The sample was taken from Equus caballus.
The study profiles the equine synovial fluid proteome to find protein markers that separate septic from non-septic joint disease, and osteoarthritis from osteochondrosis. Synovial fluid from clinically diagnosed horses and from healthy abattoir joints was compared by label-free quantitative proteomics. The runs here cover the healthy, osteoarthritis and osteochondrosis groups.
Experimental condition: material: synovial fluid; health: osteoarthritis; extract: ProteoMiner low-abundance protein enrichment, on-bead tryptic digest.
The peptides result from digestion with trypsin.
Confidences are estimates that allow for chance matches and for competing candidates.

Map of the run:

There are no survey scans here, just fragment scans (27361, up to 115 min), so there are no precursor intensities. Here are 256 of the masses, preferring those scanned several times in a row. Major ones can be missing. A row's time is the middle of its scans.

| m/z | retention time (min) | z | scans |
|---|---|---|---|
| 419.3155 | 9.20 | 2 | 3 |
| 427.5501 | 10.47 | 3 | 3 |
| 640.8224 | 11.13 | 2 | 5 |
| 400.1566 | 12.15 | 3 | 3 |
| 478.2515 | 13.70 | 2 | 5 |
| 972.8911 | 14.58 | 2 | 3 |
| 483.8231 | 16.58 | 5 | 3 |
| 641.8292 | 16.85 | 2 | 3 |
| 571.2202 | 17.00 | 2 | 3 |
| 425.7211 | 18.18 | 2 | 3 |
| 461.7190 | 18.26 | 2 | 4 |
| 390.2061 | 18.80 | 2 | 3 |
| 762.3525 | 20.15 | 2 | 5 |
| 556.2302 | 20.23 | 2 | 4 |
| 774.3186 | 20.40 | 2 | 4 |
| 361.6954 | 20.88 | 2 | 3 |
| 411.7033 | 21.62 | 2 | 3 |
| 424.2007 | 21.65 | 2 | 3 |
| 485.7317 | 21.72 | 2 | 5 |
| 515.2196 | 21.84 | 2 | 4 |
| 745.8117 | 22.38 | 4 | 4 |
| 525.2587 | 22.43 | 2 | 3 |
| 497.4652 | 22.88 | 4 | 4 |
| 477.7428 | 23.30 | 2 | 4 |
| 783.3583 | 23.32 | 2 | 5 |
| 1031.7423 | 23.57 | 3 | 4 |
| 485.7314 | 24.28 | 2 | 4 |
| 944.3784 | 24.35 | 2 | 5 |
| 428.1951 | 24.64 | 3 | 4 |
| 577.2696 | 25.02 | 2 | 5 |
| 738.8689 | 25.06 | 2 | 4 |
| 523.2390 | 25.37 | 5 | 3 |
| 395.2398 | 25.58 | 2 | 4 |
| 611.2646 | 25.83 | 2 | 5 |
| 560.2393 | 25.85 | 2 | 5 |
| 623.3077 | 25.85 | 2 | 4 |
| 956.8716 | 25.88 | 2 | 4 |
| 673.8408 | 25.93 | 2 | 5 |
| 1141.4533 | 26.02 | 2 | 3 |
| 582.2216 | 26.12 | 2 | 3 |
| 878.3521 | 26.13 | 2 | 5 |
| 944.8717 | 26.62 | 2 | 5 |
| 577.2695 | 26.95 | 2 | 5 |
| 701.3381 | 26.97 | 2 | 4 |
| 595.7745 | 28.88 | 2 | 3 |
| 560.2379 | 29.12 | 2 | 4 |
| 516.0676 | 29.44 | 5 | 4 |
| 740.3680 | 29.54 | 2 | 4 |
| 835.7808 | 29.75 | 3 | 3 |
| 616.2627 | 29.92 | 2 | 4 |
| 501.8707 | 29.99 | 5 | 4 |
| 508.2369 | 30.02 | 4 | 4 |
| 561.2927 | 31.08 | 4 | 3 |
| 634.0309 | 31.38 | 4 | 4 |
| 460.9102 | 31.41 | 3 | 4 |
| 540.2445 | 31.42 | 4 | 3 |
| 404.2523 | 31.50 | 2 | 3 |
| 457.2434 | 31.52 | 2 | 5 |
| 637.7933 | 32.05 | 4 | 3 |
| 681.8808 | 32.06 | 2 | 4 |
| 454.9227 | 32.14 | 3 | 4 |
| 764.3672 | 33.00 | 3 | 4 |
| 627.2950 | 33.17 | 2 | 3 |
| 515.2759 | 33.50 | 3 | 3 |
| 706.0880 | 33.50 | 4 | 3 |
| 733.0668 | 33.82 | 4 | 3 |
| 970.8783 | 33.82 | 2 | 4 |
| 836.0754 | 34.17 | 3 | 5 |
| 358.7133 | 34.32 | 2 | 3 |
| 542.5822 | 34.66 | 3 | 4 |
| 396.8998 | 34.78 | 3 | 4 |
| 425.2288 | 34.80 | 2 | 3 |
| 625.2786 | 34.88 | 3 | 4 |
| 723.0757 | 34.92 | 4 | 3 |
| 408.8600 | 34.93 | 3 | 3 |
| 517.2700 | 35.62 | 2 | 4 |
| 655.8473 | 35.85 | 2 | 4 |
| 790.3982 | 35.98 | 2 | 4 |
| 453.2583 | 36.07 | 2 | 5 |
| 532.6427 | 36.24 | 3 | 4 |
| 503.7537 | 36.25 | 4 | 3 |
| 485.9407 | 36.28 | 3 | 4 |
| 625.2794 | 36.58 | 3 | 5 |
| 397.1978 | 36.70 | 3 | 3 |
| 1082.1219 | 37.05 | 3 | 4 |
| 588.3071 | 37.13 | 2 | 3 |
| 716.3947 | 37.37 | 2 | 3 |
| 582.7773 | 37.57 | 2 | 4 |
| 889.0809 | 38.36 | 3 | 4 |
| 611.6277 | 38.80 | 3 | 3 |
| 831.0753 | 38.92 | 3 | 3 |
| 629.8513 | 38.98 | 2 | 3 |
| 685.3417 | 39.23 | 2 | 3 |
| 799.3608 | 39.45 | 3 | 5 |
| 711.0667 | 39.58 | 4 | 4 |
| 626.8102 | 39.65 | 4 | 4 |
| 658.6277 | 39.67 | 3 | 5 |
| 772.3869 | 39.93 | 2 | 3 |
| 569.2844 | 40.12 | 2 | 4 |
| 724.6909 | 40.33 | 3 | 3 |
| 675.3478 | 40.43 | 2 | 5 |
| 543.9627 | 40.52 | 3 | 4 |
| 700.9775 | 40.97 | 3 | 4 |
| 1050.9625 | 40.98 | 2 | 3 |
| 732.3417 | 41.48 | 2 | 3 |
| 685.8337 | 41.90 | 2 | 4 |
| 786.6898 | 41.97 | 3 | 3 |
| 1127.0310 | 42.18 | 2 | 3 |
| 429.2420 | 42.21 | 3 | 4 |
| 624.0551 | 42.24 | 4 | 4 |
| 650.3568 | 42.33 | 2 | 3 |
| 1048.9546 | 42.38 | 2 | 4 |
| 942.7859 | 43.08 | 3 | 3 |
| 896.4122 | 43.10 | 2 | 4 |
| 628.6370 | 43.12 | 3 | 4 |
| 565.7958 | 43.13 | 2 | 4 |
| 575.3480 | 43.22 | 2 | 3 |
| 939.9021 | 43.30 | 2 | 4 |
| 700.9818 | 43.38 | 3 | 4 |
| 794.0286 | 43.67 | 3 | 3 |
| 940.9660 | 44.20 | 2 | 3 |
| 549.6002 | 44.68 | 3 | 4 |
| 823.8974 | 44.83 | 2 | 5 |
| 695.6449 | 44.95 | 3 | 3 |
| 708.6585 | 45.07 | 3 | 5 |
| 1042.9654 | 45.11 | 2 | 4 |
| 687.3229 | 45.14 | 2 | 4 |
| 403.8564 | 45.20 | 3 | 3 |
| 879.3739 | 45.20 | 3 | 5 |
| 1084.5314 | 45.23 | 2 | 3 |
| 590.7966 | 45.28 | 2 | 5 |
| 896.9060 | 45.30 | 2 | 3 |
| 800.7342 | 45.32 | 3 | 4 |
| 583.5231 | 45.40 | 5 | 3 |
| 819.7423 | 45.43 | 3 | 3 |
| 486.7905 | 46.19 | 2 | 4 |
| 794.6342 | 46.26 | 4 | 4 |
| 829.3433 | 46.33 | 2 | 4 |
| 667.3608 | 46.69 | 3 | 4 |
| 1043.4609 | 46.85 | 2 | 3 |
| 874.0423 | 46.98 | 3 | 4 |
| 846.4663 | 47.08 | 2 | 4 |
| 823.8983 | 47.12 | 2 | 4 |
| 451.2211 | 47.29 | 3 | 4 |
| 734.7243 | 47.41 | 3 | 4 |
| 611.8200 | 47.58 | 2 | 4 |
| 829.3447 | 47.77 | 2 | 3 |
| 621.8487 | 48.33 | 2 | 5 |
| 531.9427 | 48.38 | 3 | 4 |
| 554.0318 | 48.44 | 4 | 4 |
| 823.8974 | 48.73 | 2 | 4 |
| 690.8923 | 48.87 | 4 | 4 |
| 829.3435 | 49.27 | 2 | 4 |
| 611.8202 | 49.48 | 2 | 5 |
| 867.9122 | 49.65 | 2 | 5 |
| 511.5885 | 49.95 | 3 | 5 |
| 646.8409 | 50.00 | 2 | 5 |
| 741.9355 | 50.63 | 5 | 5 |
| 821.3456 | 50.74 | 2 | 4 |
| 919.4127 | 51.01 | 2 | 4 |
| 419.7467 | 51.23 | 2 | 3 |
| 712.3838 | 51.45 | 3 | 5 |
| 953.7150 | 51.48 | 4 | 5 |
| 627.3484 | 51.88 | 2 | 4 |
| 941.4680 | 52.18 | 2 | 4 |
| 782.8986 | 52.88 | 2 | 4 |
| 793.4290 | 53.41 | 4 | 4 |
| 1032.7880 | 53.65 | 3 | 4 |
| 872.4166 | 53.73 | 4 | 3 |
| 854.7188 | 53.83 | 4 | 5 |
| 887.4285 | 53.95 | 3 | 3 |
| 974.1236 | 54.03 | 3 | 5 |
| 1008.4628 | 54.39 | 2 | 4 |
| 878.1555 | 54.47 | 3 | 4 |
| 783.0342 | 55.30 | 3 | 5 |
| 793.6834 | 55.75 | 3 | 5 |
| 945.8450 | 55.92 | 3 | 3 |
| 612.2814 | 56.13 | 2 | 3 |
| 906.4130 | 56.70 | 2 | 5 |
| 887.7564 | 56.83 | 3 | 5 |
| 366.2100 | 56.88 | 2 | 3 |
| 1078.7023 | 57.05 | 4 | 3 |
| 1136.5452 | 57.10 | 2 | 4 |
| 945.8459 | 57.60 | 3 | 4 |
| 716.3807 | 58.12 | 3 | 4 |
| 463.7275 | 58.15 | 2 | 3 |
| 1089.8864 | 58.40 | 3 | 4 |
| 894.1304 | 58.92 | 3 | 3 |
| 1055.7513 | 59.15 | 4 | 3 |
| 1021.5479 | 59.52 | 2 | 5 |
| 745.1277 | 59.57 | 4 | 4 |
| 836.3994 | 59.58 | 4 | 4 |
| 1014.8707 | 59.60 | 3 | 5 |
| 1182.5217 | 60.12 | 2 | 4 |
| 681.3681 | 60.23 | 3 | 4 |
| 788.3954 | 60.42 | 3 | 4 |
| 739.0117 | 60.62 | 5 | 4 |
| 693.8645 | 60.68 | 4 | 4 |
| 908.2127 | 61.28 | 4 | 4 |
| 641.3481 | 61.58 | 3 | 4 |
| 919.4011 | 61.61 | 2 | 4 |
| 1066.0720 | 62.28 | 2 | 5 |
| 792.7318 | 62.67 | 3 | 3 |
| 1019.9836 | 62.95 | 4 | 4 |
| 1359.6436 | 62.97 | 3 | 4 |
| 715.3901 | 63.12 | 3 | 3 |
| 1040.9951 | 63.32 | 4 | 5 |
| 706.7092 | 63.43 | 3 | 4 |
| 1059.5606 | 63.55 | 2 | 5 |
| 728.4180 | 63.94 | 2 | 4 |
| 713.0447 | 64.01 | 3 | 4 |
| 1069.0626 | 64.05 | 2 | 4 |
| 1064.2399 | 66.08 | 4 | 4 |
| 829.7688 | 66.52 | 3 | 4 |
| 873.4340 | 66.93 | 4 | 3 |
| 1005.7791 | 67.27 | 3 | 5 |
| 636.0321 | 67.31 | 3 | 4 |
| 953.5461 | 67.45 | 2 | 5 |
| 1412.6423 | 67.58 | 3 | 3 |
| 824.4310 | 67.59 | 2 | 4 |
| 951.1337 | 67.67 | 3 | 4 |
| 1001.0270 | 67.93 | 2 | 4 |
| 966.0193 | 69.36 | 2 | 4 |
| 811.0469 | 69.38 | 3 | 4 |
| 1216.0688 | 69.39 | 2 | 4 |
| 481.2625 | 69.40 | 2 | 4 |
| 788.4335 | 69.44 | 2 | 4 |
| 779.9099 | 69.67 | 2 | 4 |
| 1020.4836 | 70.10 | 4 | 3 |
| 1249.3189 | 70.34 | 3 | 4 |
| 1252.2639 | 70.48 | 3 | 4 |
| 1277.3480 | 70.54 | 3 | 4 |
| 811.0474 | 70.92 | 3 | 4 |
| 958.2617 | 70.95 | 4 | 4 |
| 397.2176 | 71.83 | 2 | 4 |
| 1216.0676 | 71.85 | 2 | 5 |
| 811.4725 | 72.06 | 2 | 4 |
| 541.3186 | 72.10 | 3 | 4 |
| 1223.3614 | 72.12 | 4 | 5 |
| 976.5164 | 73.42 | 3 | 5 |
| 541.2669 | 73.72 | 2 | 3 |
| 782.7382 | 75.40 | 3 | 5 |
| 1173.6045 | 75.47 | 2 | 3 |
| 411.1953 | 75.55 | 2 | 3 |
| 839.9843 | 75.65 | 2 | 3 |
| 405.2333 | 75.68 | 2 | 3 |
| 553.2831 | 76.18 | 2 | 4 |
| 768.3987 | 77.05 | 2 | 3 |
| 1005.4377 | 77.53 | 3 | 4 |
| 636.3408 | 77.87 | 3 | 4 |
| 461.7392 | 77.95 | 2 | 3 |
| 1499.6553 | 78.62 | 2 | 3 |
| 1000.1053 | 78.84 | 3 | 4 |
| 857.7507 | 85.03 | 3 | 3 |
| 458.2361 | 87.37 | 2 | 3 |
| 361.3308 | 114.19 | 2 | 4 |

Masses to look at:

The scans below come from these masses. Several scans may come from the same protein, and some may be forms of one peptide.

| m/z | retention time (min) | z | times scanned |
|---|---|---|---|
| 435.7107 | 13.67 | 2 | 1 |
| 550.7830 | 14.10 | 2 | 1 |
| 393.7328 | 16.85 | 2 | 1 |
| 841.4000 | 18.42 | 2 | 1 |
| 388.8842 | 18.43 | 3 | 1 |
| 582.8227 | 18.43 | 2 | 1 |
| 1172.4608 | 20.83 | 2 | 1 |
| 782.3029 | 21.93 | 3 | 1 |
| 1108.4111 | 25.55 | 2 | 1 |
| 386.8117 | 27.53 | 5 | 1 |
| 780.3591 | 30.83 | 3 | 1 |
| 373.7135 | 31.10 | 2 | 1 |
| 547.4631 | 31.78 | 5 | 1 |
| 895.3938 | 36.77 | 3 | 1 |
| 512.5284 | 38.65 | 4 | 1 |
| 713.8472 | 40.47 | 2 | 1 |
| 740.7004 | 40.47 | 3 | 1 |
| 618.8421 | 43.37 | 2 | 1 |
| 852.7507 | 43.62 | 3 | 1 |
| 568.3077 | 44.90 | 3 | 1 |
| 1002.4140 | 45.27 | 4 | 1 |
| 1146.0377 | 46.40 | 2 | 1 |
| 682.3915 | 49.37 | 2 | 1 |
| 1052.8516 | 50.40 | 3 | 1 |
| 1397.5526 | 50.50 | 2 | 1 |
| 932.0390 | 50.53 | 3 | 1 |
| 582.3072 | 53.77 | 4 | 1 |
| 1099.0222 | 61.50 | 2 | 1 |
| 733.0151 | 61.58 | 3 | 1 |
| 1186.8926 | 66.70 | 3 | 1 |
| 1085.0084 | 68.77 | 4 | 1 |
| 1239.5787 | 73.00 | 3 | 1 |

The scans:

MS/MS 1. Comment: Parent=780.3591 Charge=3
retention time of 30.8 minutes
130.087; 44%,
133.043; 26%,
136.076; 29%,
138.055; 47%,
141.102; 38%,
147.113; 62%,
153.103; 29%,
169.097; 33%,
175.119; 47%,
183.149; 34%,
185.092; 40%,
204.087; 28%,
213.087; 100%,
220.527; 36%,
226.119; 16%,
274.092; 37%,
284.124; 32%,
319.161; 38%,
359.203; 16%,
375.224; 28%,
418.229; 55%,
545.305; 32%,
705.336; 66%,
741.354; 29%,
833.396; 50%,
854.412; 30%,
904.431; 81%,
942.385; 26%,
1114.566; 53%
Candidates: {"APDPC(cam)RPSPC(cam)SPLAQC(cam)SVSPR": "90%"}
Assignments: 175.119 [y1]; 359.203 [y3]; 545.305 [y5]; 705.336 [y6]; 833.396 [y7]; 904.431 [y8]; 1114.566 [y10]; 169.097 [b2]; 284.124 [b3]; 141.102 [a2]; 133.043 [C(cam) immonium]

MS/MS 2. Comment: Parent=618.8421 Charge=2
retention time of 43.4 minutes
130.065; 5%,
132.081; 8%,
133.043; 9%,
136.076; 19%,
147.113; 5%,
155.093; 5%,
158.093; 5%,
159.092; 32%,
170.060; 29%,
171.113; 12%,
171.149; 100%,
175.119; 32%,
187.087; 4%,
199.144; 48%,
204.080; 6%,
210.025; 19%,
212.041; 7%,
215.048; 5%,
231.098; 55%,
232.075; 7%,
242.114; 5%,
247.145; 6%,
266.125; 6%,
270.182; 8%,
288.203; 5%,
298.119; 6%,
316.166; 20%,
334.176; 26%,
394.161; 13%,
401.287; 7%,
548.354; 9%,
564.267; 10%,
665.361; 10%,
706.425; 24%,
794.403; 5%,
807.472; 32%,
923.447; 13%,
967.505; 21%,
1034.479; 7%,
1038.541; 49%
Candidates: {"VVAC(cam)TSAFLLR": "99%"}
Assignments: 175.119 [y1]; 288.203 [y2]; 401.287 [y3]; 548.354 [y4]; 706.425 [y6]; 807.472 [y7]; 967.505 [y8]; 1038.541 [y9]; 199.144 [b2]; 270.182 [b3]; 158.093 [y1-NH3]; 171.149 [a2]; 171.113 [int(VA)]; 204.080 [int(AC(cam)-CO)]; 232.075 [int(AC(cam))]; 133.043 [C(cam) immonium]

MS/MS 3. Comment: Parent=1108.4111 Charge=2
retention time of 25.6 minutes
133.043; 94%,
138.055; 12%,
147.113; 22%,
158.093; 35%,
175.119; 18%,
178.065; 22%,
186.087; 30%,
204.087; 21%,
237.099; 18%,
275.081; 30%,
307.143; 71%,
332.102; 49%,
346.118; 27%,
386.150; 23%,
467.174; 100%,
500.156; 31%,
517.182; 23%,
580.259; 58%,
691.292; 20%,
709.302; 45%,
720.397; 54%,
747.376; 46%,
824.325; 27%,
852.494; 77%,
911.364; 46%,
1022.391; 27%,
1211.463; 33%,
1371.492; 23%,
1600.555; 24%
Candidates: {"NAC(cam)NGVNDC(cam)GDQSDELC(cam)C(cam)K": "99%"}
Assignments: 147.113 [y1]; 307.143 [y2]; 467.174 [y3]; 580.259 [y4]; 709.302 [y5]; 824.325 [y6]; 911.364 [y7]; 1211.463 [y10]; 1371.492 [y11]; 1600.555 [y13]; 186.087 [b2]; 346.118 [b3]; 517.182 [b5]; 691.292 [y5-H2O]; 1022.391 [y8-NH3]; 500.156 [b5-NH3]; 158.093 [a2]; 275.081 [int(C(cam)N)]; 332.102 [int(C(cam)NG)]; 133.043 [C(cam) immonium]

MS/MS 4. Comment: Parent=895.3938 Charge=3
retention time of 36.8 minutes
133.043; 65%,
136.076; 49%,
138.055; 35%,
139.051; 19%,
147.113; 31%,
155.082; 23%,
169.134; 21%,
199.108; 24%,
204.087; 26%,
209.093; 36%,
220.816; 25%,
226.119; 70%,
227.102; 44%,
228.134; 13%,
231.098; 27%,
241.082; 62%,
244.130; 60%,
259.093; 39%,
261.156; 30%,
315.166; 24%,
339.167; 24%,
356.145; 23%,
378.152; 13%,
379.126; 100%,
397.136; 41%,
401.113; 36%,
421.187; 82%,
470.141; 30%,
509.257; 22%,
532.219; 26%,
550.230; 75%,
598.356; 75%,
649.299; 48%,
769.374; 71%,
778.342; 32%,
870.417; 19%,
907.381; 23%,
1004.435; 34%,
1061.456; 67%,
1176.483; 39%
Candidates: {"DKATFGC(cam)HDTYVLDGPEEVEC(cam)NK": "99%"}
Assignments: 147.113 [y1]; 261.156 [y2]; 421.187 [y3]; 550.230 [y4]; 649.299 [y5]; 778.342 [y6]; 907.381 [y7]; 1004.435 [y8]; 1061.456 [y9]; 1176.483 [y10]; 244.130 [b2]; 315.166 [b3]; 532.219 [y4-H2O]; 226.119 [b2-H2O]; 227.102 [b2-NH3]; 155.082 [int(GP)]; 231.098 [int(EE-CO)]; 241.082 [int(EE-H2O)]; 259.093 [int(EE)]; 356.145 [int(PEE)]; 133.043 [C(cam) immonium]; 136.076 [Y immonium]

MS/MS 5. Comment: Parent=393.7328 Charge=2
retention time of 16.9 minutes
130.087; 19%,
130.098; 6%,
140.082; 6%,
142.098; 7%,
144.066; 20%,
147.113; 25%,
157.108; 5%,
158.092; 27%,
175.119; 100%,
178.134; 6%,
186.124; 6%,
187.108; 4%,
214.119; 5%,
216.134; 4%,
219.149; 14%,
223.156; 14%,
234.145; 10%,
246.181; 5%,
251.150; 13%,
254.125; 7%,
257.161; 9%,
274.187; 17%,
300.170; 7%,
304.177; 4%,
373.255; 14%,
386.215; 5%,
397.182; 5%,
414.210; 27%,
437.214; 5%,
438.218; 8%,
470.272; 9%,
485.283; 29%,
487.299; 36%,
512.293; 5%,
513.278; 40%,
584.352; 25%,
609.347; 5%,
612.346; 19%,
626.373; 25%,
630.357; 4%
Candidates: {"RAGEVVR": "95%"}
Assignments: 175.119 [y1]; 274.187 [y2]; 373.255 [y3]; 630.357 [y6]; 414.210 [b4]; 513.278 [b5]; 612.346 [b6]; 157.108 [y1-H2O]; 158.092 [y1-NH3]; 257.161 [y2-NH3]; 397.182 [b4-NH3]; 386.215 [a4]; 485.283 [a5]; 584.352 [a6]

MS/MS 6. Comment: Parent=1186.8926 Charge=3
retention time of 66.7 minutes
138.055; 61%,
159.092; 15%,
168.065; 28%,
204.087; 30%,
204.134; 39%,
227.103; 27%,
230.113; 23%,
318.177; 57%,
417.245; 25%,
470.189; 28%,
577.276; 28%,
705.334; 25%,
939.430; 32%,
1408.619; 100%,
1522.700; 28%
Candidates: {"TTNSAWGLAAVVC(cam)YTQNTVLPENESFQC(cam)VNGK": "60%"}
Assignments: 204.134 [y2]; 318.177 [y3]; 417.245 [y4]; 577.276 [y5]; 705.334 [y6]; 939.430 [y8]; 1408.619 [y12]; 227.103 [int(PE)]; 230.113 [int(TQ)]; 470.189 [int(PENE)]; 159.092 [W immonium]

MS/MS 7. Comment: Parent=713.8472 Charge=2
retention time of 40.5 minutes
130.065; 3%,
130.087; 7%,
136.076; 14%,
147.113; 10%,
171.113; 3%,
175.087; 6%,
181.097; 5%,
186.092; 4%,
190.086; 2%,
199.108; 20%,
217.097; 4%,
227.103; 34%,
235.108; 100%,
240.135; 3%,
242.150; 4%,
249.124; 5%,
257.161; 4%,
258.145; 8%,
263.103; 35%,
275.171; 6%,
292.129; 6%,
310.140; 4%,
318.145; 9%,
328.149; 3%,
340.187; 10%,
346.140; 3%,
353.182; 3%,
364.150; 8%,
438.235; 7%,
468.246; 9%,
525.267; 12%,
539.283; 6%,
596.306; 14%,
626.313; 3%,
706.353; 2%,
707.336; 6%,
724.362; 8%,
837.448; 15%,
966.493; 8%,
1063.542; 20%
Candidates: {"DFTPELQASYQK": "99%"}
Assignments: 147.113 [y1]; 275.171 [y2]; 438.235 [y3]; 525.267 [y4]; 596.306 [y5]; 724.362 [y6]; 837.448 [y7]; 966.493 [y8]; 1063.542 [y9]; 263.103 [b2]; 364.150 [b3]; 130.087 [y1-NH3]; 257.161 [y2-H2O]; 258.145 [y2-NH3]; 706.353 [y6-H2O]; 707.336 [y6-NH3]; 346.140 [b3-H2O]; 235.108 [a2]; 171.113 [int(TP-CO)]; 181.097 [int(TP-H2O)]; 199.108 [int(TP)]; 227.103 [int(PE)]; 242.150 [int(LQ)]; 249.124 [int(FT)]; 292.129 [int(YQ)]; 310.140 [int(TPE-H2O)]; 328.149 [int(TPE)]; 340.187 [int(PEL)]; 468.246 [int(PELQ)]; 539.283 [int(PELQA)]; 626.313 [int(PELQAS)]; 136.076 [Y immonium]

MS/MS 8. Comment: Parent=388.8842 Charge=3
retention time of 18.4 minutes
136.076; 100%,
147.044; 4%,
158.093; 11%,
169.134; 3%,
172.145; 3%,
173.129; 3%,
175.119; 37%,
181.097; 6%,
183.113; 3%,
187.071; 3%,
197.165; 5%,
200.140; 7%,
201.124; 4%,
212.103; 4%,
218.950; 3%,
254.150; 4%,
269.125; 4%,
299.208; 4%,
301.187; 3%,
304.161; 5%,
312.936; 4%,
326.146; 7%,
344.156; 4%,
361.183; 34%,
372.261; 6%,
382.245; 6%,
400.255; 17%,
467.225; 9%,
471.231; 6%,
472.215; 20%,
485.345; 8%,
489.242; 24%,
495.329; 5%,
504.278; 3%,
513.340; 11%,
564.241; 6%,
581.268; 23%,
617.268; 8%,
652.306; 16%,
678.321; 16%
Candidates: {"KATVIYQGER": "99%"}
Assignments: 175.119 [y1]; 304.161 [y2]; 361.183 [y3]; 181.097 [y3++]; 489.242 [y4]; 652.306 [y5]; 200.140 [b2]; 301.187 [b3]; 400.255 [b4]; 513.340 [b5]; 158.093 [y1-NH3]; 344.156 [y3-NH3]; 471.231 [y4-H2O]; 472.215 [y4-NH3]; 183.113 [b2-NH3]; 382.245 [b4-H2O]; 495.329 [b5-H2O]; 172.145 [a2]; 372.261 [a4]; 485.345 [a5]; 173.129 [int(TV-CO)]; 187.071 [int(GE)]; 201.124 [int(TV)]; 504.278 [int(VIYQ)]; 136.076 [Y immonium]

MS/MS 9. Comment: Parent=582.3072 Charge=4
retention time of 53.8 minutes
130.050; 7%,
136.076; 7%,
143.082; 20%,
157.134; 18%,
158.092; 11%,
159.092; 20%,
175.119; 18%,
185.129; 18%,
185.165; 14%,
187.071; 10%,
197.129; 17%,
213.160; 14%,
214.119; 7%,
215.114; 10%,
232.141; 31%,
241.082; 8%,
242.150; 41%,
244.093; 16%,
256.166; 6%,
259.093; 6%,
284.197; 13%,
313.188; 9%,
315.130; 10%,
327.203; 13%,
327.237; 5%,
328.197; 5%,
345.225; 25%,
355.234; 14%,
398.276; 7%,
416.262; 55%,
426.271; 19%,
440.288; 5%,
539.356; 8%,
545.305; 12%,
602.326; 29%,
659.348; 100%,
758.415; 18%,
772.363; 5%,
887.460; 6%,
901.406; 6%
Candidates: {"AAVLALWDKVNEEEVGGEALGR": "99%"}
Assignments: 175.119 [y1]; 232.141 [y2]; 345.225 [y3]; 416.262 [y4]; 545.305 [y5]; 602.326 [y6]; 659.348 [y7]; 758.415 [y8]; 887.460 [y9]; 143.082 [b2]; 242.150 [b3]; 355.234 [b4]; 426.271 [b5]; 539.356 [b6]; 158.092 [y1-NH3]; 215.114 [y2-NH3]; 328.197 [y3-NH3]; 327.237 [a4]; 398.276 [a5]; 157.134 [int(LA-CO)]; 185.129 [int(LA)]; 185.165 [int(VL-CO)]; 187.071 [int(GE)]; 213.160 [int(VL)]; 214.119 [int(VN)]; 241.082 [int(EE-H2O)]; 244.093 [int(NE)]; 259.093 [int(EE)]; 284.197 [int(AVL)]; 315.130 [int(GGEA)]; 159.092 [W immonium]

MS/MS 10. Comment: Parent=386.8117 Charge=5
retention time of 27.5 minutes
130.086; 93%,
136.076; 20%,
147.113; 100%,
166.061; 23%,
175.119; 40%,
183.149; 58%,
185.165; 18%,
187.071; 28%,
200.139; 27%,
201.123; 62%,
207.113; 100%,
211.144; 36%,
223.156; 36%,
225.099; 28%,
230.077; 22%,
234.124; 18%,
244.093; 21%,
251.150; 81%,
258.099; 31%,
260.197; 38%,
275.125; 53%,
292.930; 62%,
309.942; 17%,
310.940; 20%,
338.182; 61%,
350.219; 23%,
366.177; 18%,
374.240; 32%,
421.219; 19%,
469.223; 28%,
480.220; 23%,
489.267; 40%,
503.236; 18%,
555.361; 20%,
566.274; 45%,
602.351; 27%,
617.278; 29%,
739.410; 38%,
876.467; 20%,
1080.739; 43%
Candidates: {"KVLHSFGEGVHHLDNLK": "90%"}
Assignments: 147.113 [y1]; 260.197 [y2]; 374.240 [y3]; 489.267 [y4]; 602.351 [y5]; 739.410 [y6]; 876.467 [y7]; 130.086 [y1-NH3]; 211.144 [b2-NH3]; 244.093 [int(GEG)]; 338.182 [int(LHS)]; 350.219 [int(VLH)]; 366.177 [int(HLD)]; 480.220 [int(HLDN)]; 503.236 [int(HHLD)]

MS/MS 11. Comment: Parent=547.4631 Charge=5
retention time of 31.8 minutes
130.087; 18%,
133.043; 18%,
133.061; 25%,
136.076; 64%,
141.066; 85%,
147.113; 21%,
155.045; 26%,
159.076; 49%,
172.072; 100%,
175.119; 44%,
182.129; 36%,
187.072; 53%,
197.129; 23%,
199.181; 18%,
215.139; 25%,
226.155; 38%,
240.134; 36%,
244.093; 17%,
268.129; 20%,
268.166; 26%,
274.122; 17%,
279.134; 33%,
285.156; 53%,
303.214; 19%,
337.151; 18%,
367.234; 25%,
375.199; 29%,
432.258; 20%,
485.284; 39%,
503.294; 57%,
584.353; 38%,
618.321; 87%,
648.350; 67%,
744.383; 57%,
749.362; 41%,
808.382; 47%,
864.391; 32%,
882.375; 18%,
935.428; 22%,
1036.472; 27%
Candidates: {"ADQGAERPEMKEEILTADMDAERK": "90%"}
Assignments: 147.113 [y1]; 303.214 [y2]; 432.258 [y3]; 503.294 [y4]; 618.321 [y5]; 749.362 [y6]; 864.391 [y7]; 935.428 [y8]; 1036.472 [y9]; 187.072 [b2]; 130.087 [y1-NH3]; 485.284 [y4-H2O]; 159.076 [a2]

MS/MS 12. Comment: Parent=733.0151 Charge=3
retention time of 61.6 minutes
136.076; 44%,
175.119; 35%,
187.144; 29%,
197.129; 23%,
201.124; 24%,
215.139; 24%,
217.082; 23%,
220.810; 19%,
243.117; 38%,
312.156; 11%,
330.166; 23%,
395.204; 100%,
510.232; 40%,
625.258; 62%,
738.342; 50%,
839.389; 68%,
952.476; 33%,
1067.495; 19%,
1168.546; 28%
Candidates: {"GGSDNDASLVITDLTLDDYGR": "90%"}
Assignments: 175.119 [y1]; 395.204 [y3]; 510.232 [y4]; 625.258 [y5]; 738.342 [y6]; 839.389 [y7]; 952.476 [y8]; 1067.495 [y9]; 1168.546 [y10]; 187.144 [int(IT-CO)]; 197.129 [int(IT-H2O)]; 201.124 [int(SL)]; 215.139 [int(IT)]; 217.082 [int(TD)]; 312.156 [int(ITD-H2O)]; 330.166 [int(ITD)]; 136.076 [Y immonium]

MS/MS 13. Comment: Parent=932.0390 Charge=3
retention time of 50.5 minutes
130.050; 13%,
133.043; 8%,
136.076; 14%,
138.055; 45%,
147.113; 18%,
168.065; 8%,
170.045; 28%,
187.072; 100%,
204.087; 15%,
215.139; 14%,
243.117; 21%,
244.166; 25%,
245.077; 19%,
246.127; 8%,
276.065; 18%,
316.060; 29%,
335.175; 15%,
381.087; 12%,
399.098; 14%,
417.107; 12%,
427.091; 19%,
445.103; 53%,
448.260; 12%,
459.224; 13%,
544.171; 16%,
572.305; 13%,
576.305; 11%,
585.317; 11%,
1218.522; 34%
Candidates: {"C(pyrocam)DGEVDC(cam)ITGEDEIGC(cam)EGTEHLGMK": "35%"}
Assignments: 147.113 [y1]; 335.175 [y3]; 448.260 [y4]; 585.317 [y5]; 1218.522 [y11]; 316.060 [b3]; 445.103 [b4]; 544.171 [b5]; 427.091 [b4-H2O]; 417.107 [a4]; 133.043 [C(cam) immonium]

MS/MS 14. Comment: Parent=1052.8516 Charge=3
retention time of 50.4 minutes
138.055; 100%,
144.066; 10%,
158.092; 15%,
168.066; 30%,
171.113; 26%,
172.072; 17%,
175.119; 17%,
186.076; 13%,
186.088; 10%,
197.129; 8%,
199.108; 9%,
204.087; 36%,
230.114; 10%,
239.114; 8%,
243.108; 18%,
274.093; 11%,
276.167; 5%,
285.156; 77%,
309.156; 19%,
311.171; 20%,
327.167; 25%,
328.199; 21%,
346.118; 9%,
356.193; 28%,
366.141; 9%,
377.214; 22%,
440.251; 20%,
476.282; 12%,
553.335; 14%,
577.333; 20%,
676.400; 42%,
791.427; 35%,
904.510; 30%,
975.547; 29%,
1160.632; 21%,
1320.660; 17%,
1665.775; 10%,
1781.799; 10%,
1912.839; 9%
Candidates: {"LGNAPTQLLVTHMDSEEC(cam)GQALDVTVTTR": "99%"}
Assignments: 175.119 [y1]; 276.167 [y2]; 377.214 [y3]; 476.282 [y4]; 577.333 [y5]; 676.400 [y6]; 791.427 [y7]; 904.510 [y8]; 975.547 [y9]; 1160.632 [y11]; 1320.660 [y12]; 1665.775 [y15]; 171.113 [b2]; 285.156 [b3]; 356.193 [b4]; 158.092 [y1-NH3]; 328.199 [a4]; 172.072 [int(GN)]; 186.088 [int(NA)]; 199.108 [int(PT)]; 230.114 [int(TQ)]; 239.114 [int(TH)]; 243.108 [int(GNA)]; 309.156 [int(PTQ-H2O)]; 327.167 [int(PTQ)]; 346.118 [int(C(cam)GQ)]; 440.251 [int(PTQL)]; 553.335 [int(PTQLL)]

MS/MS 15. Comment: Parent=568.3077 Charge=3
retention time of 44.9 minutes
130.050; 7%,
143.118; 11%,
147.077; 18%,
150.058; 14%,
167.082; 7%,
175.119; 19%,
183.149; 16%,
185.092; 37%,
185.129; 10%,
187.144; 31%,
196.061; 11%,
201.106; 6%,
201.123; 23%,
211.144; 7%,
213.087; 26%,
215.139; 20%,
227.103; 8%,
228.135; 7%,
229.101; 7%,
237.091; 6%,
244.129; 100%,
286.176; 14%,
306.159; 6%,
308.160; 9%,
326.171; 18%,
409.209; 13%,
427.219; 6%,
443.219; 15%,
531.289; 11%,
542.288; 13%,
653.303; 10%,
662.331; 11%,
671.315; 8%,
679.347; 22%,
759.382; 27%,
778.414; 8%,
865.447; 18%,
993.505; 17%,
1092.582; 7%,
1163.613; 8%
Candidates: {"DPLTIAVQSVHVHMR": "99%"}
Assignments: 175.119 [y1]; 306.159 [y2]; 443.219 [y3]; 542.288 [y4]; 679.347 [y5]; 778.414 [y6]; 865.447 [y7]; 993.505 [y8]; 1092.582 [y9]; 1163.613 [y10]; 213.087 [b2]; 326.171 [b3]; 427.219 [b4]; 308.160 [b3-H2O]; 409.209 [b4-H2O]; 185.092 [a2]; 286.176 [int(TIA)]

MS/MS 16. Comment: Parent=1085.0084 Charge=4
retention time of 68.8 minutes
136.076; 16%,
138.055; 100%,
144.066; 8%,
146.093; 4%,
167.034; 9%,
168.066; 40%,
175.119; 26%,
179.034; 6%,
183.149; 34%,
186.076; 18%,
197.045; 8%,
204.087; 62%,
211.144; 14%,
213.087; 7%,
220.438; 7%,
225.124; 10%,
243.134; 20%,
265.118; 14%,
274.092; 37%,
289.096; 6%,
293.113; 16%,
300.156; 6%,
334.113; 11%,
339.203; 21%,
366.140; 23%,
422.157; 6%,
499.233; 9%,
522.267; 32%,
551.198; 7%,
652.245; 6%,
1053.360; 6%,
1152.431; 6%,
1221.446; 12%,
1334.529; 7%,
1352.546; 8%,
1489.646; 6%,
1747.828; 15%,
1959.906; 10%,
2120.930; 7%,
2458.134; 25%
Candidates: {"YEEETGDNDVSLLELGLPIQC(cam)PDAGLPVC(cam)MPERDFAER isolated at M+2": "90%"}
Assignments: 175.119 [y1]; 522.267 [y4]; 1747.828 [y15]; 1959.906 [y17]; 2458.134 [y21]; 293.113 [b2]; 422.157 [b3]; 551.198 [b4]; 652.245 [b5]; 1053.360 [b9]; 1152.431 [b10]; 1352.546 [b12]; 1489.646 [y12-NH3]; 1221.446 [b11-H2O]; 1334.529 [b12-H2O]; 265.118 [a2]; 300.156 [int(ELG)]; 339.203 [int(PIQ)]; 499.233 [int(PIQC(cam))]; 136.076 [Y immonium]

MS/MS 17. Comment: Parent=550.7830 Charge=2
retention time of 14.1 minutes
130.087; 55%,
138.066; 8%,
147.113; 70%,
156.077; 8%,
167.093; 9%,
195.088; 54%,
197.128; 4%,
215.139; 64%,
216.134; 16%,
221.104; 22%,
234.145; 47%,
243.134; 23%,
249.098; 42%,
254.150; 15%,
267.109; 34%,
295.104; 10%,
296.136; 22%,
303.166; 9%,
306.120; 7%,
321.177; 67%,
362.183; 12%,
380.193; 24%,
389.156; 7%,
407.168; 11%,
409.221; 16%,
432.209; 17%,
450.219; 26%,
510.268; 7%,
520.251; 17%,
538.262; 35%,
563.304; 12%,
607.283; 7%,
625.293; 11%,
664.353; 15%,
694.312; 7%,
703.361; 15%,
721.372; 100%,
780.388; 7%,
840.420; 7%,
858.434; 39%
Candidates: {"HELM(ox)RPSSK": "85%"}
Assignments: 147.113 [y1]; 234.145 [y2]; 321.177 [y3]; 721.372 [y6]; 267.109 [b2]; 380.193 [b3]; 780.388 [b6]; 130.087 [y1-NH3]; 216.134 [y2-H2O]; 303.166 [y3-H2O]; 703.361 [y6-H2O]; 249.098 [b2-H2O]; 362.183 [b3-H2O]; 215.139 [int(EL-CO)]; 243.134 [int(EL)]

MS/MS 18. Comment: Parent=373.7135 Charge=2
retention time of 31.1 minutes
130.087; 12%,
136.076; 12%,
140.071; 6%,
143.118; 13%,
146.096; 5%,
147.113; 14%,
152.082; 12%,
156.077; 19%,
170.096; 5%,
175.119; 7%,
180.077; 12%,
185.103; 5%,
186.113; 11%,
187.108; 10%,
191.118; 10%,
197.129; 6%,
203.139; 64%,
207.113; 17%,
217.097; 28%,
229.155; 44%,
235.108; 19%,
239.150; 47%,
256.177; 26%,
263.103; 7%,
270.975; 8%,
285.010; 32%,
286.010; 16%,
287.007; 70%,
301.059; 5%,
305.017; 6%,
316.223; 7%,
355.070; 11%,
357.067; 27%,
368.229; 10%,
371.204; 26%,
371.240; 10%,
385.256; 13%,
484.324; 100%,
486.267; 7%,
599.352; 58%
Candidates: none found

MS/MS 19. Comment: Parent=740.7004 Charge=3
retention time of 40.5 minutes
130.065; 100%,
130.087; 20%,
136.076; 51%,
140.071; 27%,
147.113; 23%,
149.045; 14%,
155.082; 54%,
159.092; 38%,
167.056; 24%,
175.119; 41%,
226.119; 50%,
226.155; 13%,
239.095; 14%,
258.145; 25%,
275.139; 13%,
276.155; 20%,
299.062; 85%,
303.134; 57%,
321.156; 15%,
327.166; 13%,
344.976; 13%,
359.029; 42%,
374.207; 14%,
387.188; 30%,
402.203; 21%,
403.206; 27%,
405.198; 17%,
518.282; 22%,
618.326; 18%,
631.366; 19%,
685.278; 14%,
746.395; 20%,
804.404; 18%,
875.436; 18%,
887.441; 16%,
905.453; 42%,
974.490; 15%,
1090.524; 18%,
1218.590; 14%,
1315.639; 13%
Candidates: {"KPQTYWTPGASQEDLLEEK": "99%"}
Assignments: 147.113 [y1]; 276.155 [y2]; 405.198 [y3]; 518.282 [y4]; 631.366 [y5]; 746.395 [y6]; 875.436 [y7]; 1090.524 [y9]; 1218.590 [y11]; 1315.639 [y12]; 226.155 [b2]; 618.326 [b5]; 804.404 [b6]; 905.453 [b7]; 130.087 [y1-NH3]; 258.145 [y2-H2O]; 387.188 [y3-H2O]; 887.441 [b7-H2O]; 155.082 [int(PG)]; 226.119 [int(PQ)]; 327.166 [int(PQT)]; 136.076 [Y immonium]; 159.092 [W immonium]

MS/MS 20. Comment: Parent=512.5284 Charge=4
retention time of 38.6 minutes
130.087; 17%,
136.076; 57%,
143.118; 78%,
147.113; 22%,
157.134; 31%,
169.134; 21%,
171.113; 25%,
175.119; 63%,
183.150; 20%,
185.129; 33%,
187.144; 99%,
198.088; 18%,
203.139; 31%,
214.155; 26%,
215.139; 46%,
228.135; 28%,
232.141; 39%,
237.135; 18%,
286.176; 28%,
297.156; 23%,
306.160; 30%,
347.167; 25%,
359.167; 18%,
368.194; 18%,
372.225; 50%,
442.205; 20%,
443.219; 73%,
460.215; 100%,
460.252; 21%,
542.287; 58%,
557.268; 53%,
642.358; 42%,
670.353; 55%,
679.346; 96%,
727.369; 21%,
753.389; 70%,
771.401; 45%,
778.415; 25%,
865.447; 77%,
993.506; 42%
Against scan 15, the neutral mass is about 344.18 Da heavier. The peaks in common include scan 15's y1, y2, y3, y4, y5, y6, y7 and y8. Shifted by that mass: that scan's b2 to 557.268 (b5 here), b3 to 670.353 (b6 here), b4 to 771.401 (b7 here).
Candidates: {"TSRDPLTIAVQSVHVHMR": "99%"}
Assignments: 175.119 [y1]; 306.160 [y2]; 443.219 [y3]; 542.287 [y4]; 679.346 [y5]; 778.415 [y6]; 865.447 [y7]; 993.506 [y8]; 460.215 [b4]; 557.268 [b5]; 670.353 [b6]; 771.401 [b7]; 442.205 [b4-H2O]; 753.389 [b7-H2O]; 642.358 [a6]; 143.118 [int(AV-CO)]; 157.134 [int(IA-CO)]; 171.113 [int(AV)]; 185.129 [int(IA)]; 187.144 [int(LT-CO)]; 215.139 [int(LT)]; 228.135 [int(VQ)]; 237.135 [int(VH)]; 286.176 [int(TIA)]; 359.167 [int(SRD)]

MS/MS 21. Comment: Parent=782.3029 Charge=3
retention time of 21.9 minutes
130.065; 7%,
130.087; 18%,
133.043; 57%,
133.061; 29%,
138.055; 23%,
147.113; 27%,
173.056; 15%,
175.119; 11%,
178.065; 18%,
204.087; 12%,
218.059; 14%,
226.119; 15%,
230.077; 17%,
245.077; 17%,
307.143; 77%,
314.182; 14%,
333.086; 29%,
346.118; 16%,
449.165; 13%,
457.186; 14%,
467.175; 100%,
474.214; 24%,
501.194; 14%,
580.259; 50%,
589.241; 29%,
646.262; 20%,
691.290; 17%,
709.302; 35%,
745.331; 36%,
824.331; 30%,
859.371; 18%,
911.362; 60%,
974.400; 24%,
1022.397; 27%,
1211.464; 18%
Relative to scan 3, this peptide measures about 129.08 Da heavier. Recurring here: scan 3's y1, y2, y3, y4, y5, y6, y7 and y10. Shifted by that mass: that scan's b5 to 646.262 (b6 here).
Candidates: {"KNAC(cam)N(deam)GVNDC(cam)GDQSDELC(cam)C(cam)K": "98%"}
Assignments: 147.113 [y1]; 307.143 [y2]; 467.175 [y3]; 580.259 [y4]; 709.302 [y5]; 824.331 [y6]; 911.362 [y7]; 1211.464 [y10]; 314.182 [b3]; 474.214 [b4]; 589.241 [b5]; 646.262 [b6]; 745.331 [b7]; 859.371 [b8]; 974.400 [b9]; 130.087 [y1-NH3]; 449.165 [y3-H2O]; 691.290 [y5-H2O]; 1022.397 [y8-NH3]; 226.119 [b2-NH3]; 457.186 [b4-NH3]; 173.056 [int(N(deam)G)]; 218.059 [int(C(cam)G)]; 230.077 [int(ND)]; 245.077 [int(DE)]; 333.086 [int(C(cam)N(deam)G)]; 346.118 [int(NAC(cam))]; 133.043 [C(cam) immonium]

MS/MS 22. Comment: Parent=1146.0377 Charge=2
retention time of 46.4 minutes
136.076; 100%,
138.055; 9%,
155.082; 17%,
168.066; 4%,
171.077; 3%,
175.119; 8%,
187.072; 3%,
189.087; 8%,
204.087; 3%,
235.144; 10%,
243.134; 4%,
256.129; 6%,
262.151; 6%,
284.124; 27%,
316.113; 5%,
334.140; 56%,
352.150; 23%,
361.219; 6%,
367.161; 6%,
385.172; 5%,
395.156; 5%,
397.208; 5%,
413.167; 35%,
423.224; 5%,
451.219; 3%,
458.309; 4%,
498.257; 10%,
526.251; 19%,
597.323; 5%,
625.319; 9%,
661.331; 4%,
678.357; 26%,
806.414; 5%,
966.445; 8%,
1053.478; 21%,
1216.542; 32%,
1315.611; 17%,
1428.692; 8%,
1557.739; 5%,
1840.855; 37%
Candidates: {"TSYVPGEEIVYSC(cam)QPGYVSR": "99%"}
Assignments: 175.119 [y1]; 262.151 [y2]; 361.219 [y3]; 678.357 [y6]; 806.414 [y7]; 966.445 [y8]; 1053.478 [y9]; 1216.542 [y10]; 1315.611 [y11]; 1428.692 [y12]; 1557.739 [y13]; 1840.855 [y16]; 189.087 [b2]; 352.150 [b3]; 451.219 [b4]; 661.331 [y6-NH3]; 171.077 [b2-H2O]; 334.140 [b3-H2O]; 423.224 [a4]; 155.082 [int(PG)]; 187.072 [int(GE)]; 243.134 [int(EI)]; 284.124 [int(PGE)]; 316.113 [int(GEE)]; 413.167 [int(PGEE)]; 526.251 [int(PGEEI)]; 625.319 [int(PGEEIV)]; 136.076 [Y immonium]

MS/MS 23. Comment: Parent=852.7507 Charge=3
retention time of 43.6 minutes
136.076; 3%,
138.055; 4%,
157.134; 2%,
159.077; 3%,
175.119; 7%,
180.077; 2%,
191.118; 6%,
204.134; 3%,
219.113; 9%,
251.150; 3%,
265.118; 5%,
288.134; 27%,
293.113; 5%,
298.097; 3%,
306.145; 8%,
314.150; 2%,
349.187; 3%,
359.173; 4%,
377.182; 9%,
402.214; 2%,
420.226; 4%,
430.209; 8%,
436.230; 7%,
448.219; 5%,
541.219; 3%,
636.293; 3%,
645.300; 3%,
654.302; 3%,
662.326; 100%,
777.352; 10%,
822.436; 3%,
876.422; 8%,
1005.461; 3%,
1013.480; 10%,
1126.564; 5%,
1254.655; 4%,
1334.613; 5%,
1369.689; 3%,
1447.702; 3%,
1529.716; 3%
Candidates: {"GTFAALSELHC(cam)DKLHVDPENFR": "99%"}
Assignments: 175.119 [y1]; 436.230 [y3]; 662.326 [y5]; 777.352 [y6]; 876.422 [y7]; 1013.480 [y8]; 1126.564 [y9]; 1254.655 [y10]; 1369.689 [y11]; 1529.716 [y12]; 159.077 [b2]; 306.145 [b3]; 377.182 [b4]; 448.219 [b5]; 645.300 [y5-NH3]; 288.134 [b3-H2O]; 359.173 [b4-H2O]; 430.209 [b5-H2O]; 349.187 [a4]; 420.226 [a5]; 191.118 [int(FA-CO)]; 219.113 [int(FA)]; 251.150 [int(LH)]; 298.097 [int(HC(cam))]; 541.219 [int(HC(cam)DK)]

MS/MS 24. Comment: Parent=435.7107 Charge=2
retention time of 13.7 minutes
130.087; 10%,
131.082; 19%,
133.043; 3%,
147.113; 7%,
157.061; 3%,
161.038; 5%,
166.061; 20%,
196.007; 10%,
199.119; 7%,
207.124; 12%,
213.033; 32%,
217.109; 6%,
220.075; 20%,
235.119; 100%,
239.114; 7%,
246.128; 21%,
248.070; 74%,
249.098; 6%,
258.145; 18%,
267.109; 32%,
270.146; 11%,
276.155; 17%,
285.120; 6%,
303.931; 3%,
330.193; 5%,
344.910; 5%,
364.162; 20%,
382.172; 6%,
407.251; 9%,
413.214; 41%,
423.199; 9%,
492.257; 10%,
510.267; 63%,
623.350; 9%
Candidates: {"SC(cam)IPHEK": "99%"}
Assignments: 147.113 [y1]; 276.155 [y2]; 413.214 [y3]; 510.267 [y4]; 623.350 [y5]; 248.070 [b2]; 130.087 [y1-NH3]; 258.145 [y2-H2O]; 492.257 [y4-H2O]; 220.075 [a2]; 207.124 [int(PH-CO)]; 235.119 [int(PH)]; 239.114 [int(HE-CO)]; 249.098 [int(HE-H2O)]; 267.109 [int(HE)]; 364.162 [int(PHE)]; 133.043 [C(cam) immonium]

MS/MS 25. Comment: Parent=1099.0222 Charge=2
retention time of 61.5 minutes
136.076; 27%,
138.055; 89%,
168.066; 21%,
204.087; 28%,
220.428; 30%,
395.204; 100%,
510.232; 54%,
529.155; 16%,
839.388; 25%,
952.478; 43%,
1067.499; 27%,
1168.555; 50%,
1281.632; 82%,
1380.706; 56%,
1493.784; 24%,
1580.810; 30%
The same neutral mass as scan 12, at another charge and at about the same time. The peaks in common include that scan's y3, y4, y7, y8, y9 and y10.
Candidates: {"GGSDNDASLVITDLTLDDYGR": "99%"}
Assignments: 395.204 [y3]; 510.232 [y4]; 839.388 [y7]; 952.478 [y8]; 1067.499 [y9]; 1168.555 [y10]; 1281.632 [y11]; 1380.706 [y12]; 1493.784 [y13]; 1580.810 [y14]; 529.155 [b6-NH3]; 136.076 [Y immonium]

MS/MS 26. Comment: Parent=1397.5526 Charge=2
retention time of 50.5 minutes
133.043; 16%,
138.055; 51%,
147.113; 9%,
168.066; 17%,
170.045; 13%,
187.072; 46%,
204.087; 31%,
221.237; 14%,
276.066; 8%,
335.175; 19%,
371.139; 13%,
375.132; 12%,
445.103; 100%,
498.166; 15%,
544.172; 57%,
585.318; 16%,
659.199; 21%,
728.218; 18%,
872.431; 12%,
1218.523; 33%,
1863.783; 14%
Candidates: {"C(pyrocam)DGEVDC(cam)ITGEDEIGC(cam)EGTEHLGMK": "30%"}
Assignments: 147.113 [y1]; 335.175 [y3]; 585.318 [y5]; 872.431 [y8]; 1218.523 [y11]; 445.103 [b4]; 544.172 [b5]; 659.199 [b6]; 187.072 [int(GE)]; 276.066 [int(DC(cam))]; 375.132 [int(VDC(cam))]; 133.043 [C(cam) immonium]

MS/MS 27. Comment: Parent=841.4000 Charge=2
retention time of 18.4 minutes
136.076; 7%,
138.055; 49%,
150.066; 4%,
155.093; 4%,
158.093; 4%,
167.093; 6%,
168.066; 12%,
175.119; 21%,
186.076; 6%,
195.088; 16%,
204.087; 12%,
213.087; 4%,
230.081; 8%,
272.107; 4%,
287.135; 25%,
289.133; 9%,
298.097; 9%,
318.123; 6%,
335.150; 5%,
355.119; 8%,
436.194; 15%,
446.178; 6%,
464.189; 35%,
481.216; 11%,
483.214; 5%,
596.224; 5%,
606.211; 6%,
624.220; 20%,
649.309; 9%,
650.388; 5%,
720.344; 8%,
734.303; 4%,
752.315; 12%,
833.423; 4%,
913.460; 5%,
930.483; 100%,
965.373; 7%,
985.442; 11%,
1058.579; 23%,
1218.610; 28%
Candidates: {"GPDGHC(cam)KPLASQVC(cam)R": "99%"}
Assignments: 175.119 [y1]; 335.150 [y2]; 649.309 [y5]; 720.344 [y6]; 833.423 [y7]; 930.483 [y8]; 1058.579 [y9]; 1218.610 [y10]; 464.189 [b5]; 624.220 [b6]; 752.315 [b7]; 158.093 [y1-NH3]; 318.123 [y2-NH3]; 913.460 [y8-NH3]; 446.178 [b5-H2O]; 606.211 [b6-H2O]; 734.303 [b7-H2O]; 436.194 [a5]; 596.224 [a6]; 167.093 [int(GH-CO)]; 195.088 [int(GH)]; 213.087 [int(PD)]; 287.135 [int(ASQ)]; 289.133 [int(C(cam)K)]; 298.097 [int(HC(cam))]; 355.119 [int(GHC(cam))]; 483.214 [int(GHC(cam)K)]

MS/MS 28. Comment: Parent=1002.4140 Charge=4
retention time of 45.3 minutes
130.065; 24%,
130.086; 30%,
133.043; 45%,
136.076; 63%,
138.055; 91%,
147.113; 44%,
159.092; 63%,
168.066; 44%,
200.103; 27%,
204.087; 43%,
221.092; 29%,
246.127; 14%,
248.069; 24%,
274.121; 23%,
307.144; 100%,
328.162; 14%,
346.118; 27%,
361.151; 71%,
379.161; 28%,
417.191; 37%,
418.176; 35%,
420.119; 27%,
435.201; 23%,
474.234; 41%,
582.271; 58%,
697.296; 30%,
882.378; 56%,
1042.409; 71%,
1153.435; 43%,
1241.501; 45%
Candidates: {"YGGTIC(cam)SGDVWDQASC(cam)HSPASC(cam)LQQAQC(cam)GQDFQC(cam)K": "90%"}
Assignments: 147.113 [y1]; 307.144 [y2]; 435.201 [y3]; 582.271 [y4]; 697.296 [y5]; 882.378 [y7]; 1042.409 [y8]; 1241.501 [y10]; 221.092 [b2]; 379.161 [b4]; 130.086 [y1-NH3]; 417.191 [y3-H2O]; 418.176 [y3-NH3]; 1153.435 [y9-NH3]; 361.151 [b4-H2O]; 474.234 [b5-H2O]; 200.103 [int(QA)]; 246.127 [int(IC(cam)-CO)]; 248.069 [int(C(cam)S)]; 274.121 [int(IC(cam))]; 328.162 [int(QQA)]; 346.118 [int(QC(cam)G)]; 420.119 [int(C(cam)SGD)]; 133.043 [C(cam) immonium]; 136.076 [Y immonium]; 159.092 [W immonium]

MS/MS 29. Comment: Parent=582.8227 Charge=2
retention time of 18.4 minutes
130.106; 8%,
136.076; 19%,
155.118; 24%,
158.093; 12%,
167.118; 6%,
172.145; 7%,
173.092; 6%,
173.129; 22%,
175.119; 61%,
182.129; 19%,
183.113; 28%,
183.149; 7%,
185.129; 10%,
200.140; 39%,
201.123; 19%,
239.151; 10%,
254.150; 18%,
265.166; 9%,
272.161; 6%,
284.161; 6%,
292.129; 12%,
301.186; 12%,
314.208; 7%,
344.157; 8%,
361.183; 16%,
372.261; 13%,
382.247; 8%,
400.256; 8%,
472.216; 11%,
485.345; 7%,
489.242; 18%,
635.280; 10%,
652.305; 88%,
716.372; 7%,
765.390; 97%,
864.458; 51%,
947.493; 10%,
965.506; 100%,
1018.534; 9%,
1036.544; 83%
Same neutral mass as scan 8, at another charge and at about the same time. Shared peaks include scan 8's b2, b3, b4, y1, y3, y4 and y5.
Candidates: {"KATVIYQGER": "99%"}
Assignments: 175.119 [y1]; 361.183 [y3]; 489.242 [y4]; 652.305 [y5]; 765.390 [y6]; 864.458 [y7]; 965.506 [y8]; 1036.544 [y9]; 200.140 [b2]; 301.186 [b3]; 400.256 [b4]; 158.093 [y1-NH3]; 344.157 [y3-NH3]; 472.216 [y4-NH3]; 635.280 [y5-NH3]; 947.493 [y8-H2O]; 1018.534 [y9-H2O]; 182.129 [b2-H2O]; 183.113 [b2-NH3]; 284.161 [b3-NH3]; 382.247 [b4-H2O]; 172.145 [a2]; 372.261 [a4]; 173.092 [int(AT)]; 173.129 [int(TV-CO)]; 201.123 [int(TV)]; 254.150 [int(ATV-H2O)]; 272.161 [int(ATV)]; 292.129 [int(YQ)]; 314.208 [int(TVI)]; 136.076 [Y immonium]

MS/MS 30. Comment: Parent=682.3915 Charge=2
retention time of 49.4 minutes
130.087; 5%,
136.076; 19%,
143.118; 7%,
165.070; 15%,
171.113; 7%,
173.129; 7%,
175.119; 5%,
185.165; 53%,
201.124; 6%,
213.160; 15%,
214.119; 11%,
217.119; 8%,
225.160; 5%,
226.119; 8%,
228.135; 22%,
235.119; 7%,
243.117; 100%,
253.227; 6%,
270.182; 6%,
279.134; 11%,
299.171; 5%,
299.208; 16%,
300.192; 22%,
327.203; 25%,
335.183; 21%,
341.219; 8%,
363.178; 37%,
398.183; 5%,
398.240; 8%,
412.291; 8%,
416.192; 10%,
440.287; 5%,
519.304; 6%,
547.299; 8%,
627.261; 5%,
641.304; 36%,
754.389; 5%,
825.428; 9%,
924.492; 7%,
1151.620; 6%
Candidates: {"IVGGLVALPGAHPY": "99%"}
Assignments: 279.134 [y2]; 416.192 [y3]; 641.304 [y6]; 754.389 [y7]; 825.428 [y8]; 924.492 [y9]; 1151.620 [y12]; 213.160 [b2]; 270.182 [b3]; 327.203 [b4]; 440.287 [b5]; 398.183 [y3-H2O]; 185.165 [a2]; 299.208 [a4]; 412.291 [a5]; 214.119 [int(VGG)]; 226.119 [int(PGA)]; 228.135 [int(GGL)]; 341.219 [int(GLVA)]; 363.178 [int(PGAH)]; 136.076 [Y immonium]

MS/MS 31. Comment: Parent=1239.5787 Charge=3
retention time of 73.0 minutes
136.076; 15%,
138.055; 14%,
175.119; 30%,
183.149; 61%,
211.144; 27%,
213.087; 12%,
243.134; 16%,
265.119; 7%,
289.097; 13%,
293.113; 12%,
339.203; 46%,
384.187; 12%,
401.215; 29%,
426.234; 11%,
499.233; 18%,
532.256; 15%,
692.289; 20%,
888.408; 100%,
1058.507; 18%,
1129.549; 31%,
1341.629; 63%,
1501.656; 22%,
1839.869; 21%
Candidates: {"YEEETGDNDVSLLELGLPIQC(cam)PDAGLPVC(cam)MPER": "90%"}
Assignments: 175.119 [y1]; 401.215 [y3]; 532.256 [y4]; 692.289 [y5]; 888.408 [y7]; 1058.507 [y9]; 1129.549 [y10]; 1341.629 [y12]; 1501.656 [y13]; 1839.869 [y16]; 293.113 [b2]; 384.187 [y3-NH3]; 265.119 [a2]; 183.149 [int(LP-CO)]; 211.144 [int(LP)]; 213.087 [int(PD)]; 243.134 [int(LE)]; 289.097 [int(QC(cam))]; 339.203 [int(PIQ)]; 499.233 [int(PIQC(cam))]; 136.076 [Y immonium]

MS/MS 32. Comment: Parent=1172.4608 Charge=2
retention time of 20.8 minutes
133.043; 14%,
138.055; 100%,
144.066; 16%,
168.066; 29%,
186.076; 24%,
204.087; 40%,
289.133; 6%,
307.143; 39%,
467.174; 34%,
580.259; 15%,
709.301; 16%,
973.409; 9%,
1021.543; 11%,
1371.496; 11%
Relative to scan 21, this peptide measures about 0.98 Da lighter. Recurring here: that scan's y2, y3, y4 and y5. Moved by the same mass: scan 21's b9 to 973.409.
Candidates: {"KNAC(cam)NGVNDC(cam)GDQSDELC(cam)C(cam)K": "90%"}
Assignments: 307.143 [y2]; 467.174 [y3]; 580.259 [y4]; 709.301 [y5]; 1371.496 [y11]; 973.409 [b9]; 289.133 [y2-H2O]; 133.043 [C(cam) immonium]

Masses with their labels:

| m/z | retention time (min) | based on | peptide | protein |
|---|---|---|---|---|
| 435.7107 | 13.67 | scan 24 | SC(cam)IPHEK | PROZ |
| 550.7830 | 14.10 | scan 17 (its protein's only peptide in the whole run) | HELM(ox)RPSSK | EHMT1 (rests on one peptide) |
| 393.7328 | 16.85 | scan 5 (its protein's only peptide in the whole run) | RAGEVVR | IMPA1 (rests on one peptide) |
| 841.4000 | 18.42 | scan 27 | GPDGHC(cam)KPLASQVC(cam)R | F12 |
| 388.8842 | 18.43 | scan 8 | KATVIYQGER | APOH |
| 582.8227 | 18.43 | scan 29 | KATVIYQGER | APOH |
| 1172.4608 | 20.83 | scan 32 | KNAC(cam)NGVNDC(cam)GDQSDELC(cam)C(cam)K | CFI |
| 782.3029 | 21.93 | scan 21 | KNAC(cam)N(deam)GVNDC(cam)GDQSDELC(cam)C(cam)K | CFI |
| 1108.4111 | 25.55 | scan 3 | NAC(cam)NGVNDC(cam)GDQSDELC(cam)C(cam)K | CFI |
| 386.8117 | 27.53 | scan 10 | KVLHSFGEGVHHLDNLK | HBB (or a close relative) |
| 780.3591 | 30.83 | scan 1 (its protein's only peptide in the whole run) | APDPC(cam)RPSPC(cam)SPLAQC(cam)SVSPR | STAB1 (rests on one peptide) |
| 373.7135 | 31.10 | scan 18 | unknown | - |
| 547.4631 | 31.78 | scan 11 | ADQGAERPEMKEEILTADMDAERK | CFI |
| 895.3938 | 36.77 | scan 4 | DKATFGC(cam)HDTYVLDGPEEVEC(cam)NK | APOH |
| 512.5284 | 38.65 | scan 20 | TSRDPLTIAVQSVHVHMR | PROZ |
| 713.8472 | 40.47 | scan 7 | DFTPELQASYQK | HBB (or a close relative) |
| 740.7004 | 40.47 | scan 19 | KPQTYWTPGASQEDLLEEK | CFI |
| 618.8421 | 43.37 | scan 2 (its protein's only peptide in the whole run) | VVAC(cam)TSAFLLR | BLVRB (rests on one peptide) |
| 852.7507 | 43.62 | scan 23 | GTFAALSELHC(cam)DKLHVDPENFR | HBB (or a close relative) |
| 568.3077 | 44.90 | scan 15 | DPLTIAVQSVHVHMR | PROZ |
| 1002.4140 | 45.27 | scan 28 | YGGTIC(cam)SGDVWDQASC(cam)HSPASC(cam)LQQAQC(cam)GQDFQC(cam)K | C8A |
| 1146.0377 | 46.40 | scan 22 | TSYVPGEEIVYSC(cam)QPGYVSR | APOH |
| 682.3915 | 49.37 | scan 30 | IVGGLVALPGAHPY | F12 |
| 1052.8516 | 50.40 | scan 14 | LGNAPTQLLVTHMDSEEC(cam)GQALDVTVTTR | PROZ |
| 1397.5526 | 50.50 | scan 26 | C(pyrocam)DGEVDC(cam)ITGEDEIGC(cam)EGTEHLGMK (only a guess) | CFI, if the peptide is right |
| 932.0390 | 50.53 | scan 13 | C(pyrocam)DGEVDC(cam)ITGEDEIGC(cam)EGTEHLGMK (only a guess) | CFI, if the peptide is right |
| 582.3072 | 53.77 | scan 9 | AAVLALWDKVNEEEVGGEALGR | HBB (or a close relative) |
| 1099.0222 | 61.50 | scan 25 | GGSDNDASLVITDLTLDDYGR | HAPLN1 |
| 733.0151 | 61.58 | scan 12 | GGSDNDASLVITDLTLDDYGR | HAPLN1 |
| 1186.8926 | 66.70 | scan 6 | TTNSAWGLAAVVC(cam)YTQNTVLPENESFQC(cam)VNGK (uncertain) | CFI, if the peptide is right |
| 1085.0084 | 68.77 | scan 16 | YEEETGDNDVSLLELGLPIQC(cam)PDAGLPVC(cam)MPERDFAER isolated at M+2 | PROZ |
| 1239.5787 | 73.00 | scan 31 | YEEETGDNDVSLLELGLPIQC(cam)PDAGLPVC(cam)MPER | PROZ |

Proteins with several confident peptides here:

- Scans 3, 11, 19, 21 and 32: 4 peptides of Complement factor I (CFI, A0A9L0RE17). These scans cover residues 74-92, 297-316 and 381-404 of its 671 residues. Scans 6, 13 and 26 may belong here too.
- Scans 4, 8, 22 and 29: 3 peptides of Beta-2-glycoprotein 1 (APOH, F6Z041). These scans cover residues 39-58, 228-250 and 270-279 of its 345 residues.
- Scans 7, 9, 10 and 23: 4 peptides of Hemoglobin subunit beta (HBB, P02062). These scans cover residues 9-30, 66-104 and 121-132 of its 146 residues.
- Scans 14, 15, 16, 20, 24 and 31: 6 peptides of Vitamin K-dependent protein Z (PROZ, F6SR87). These scans cover residues 163-169, 240-295 and 315-343 of its 415 residues.
- Scans 27 and 30: 2 peptides of Coagulation factor XII (F12, F7DGR1). These scans cover residues 165-179 and 371-384 of its 615 residues.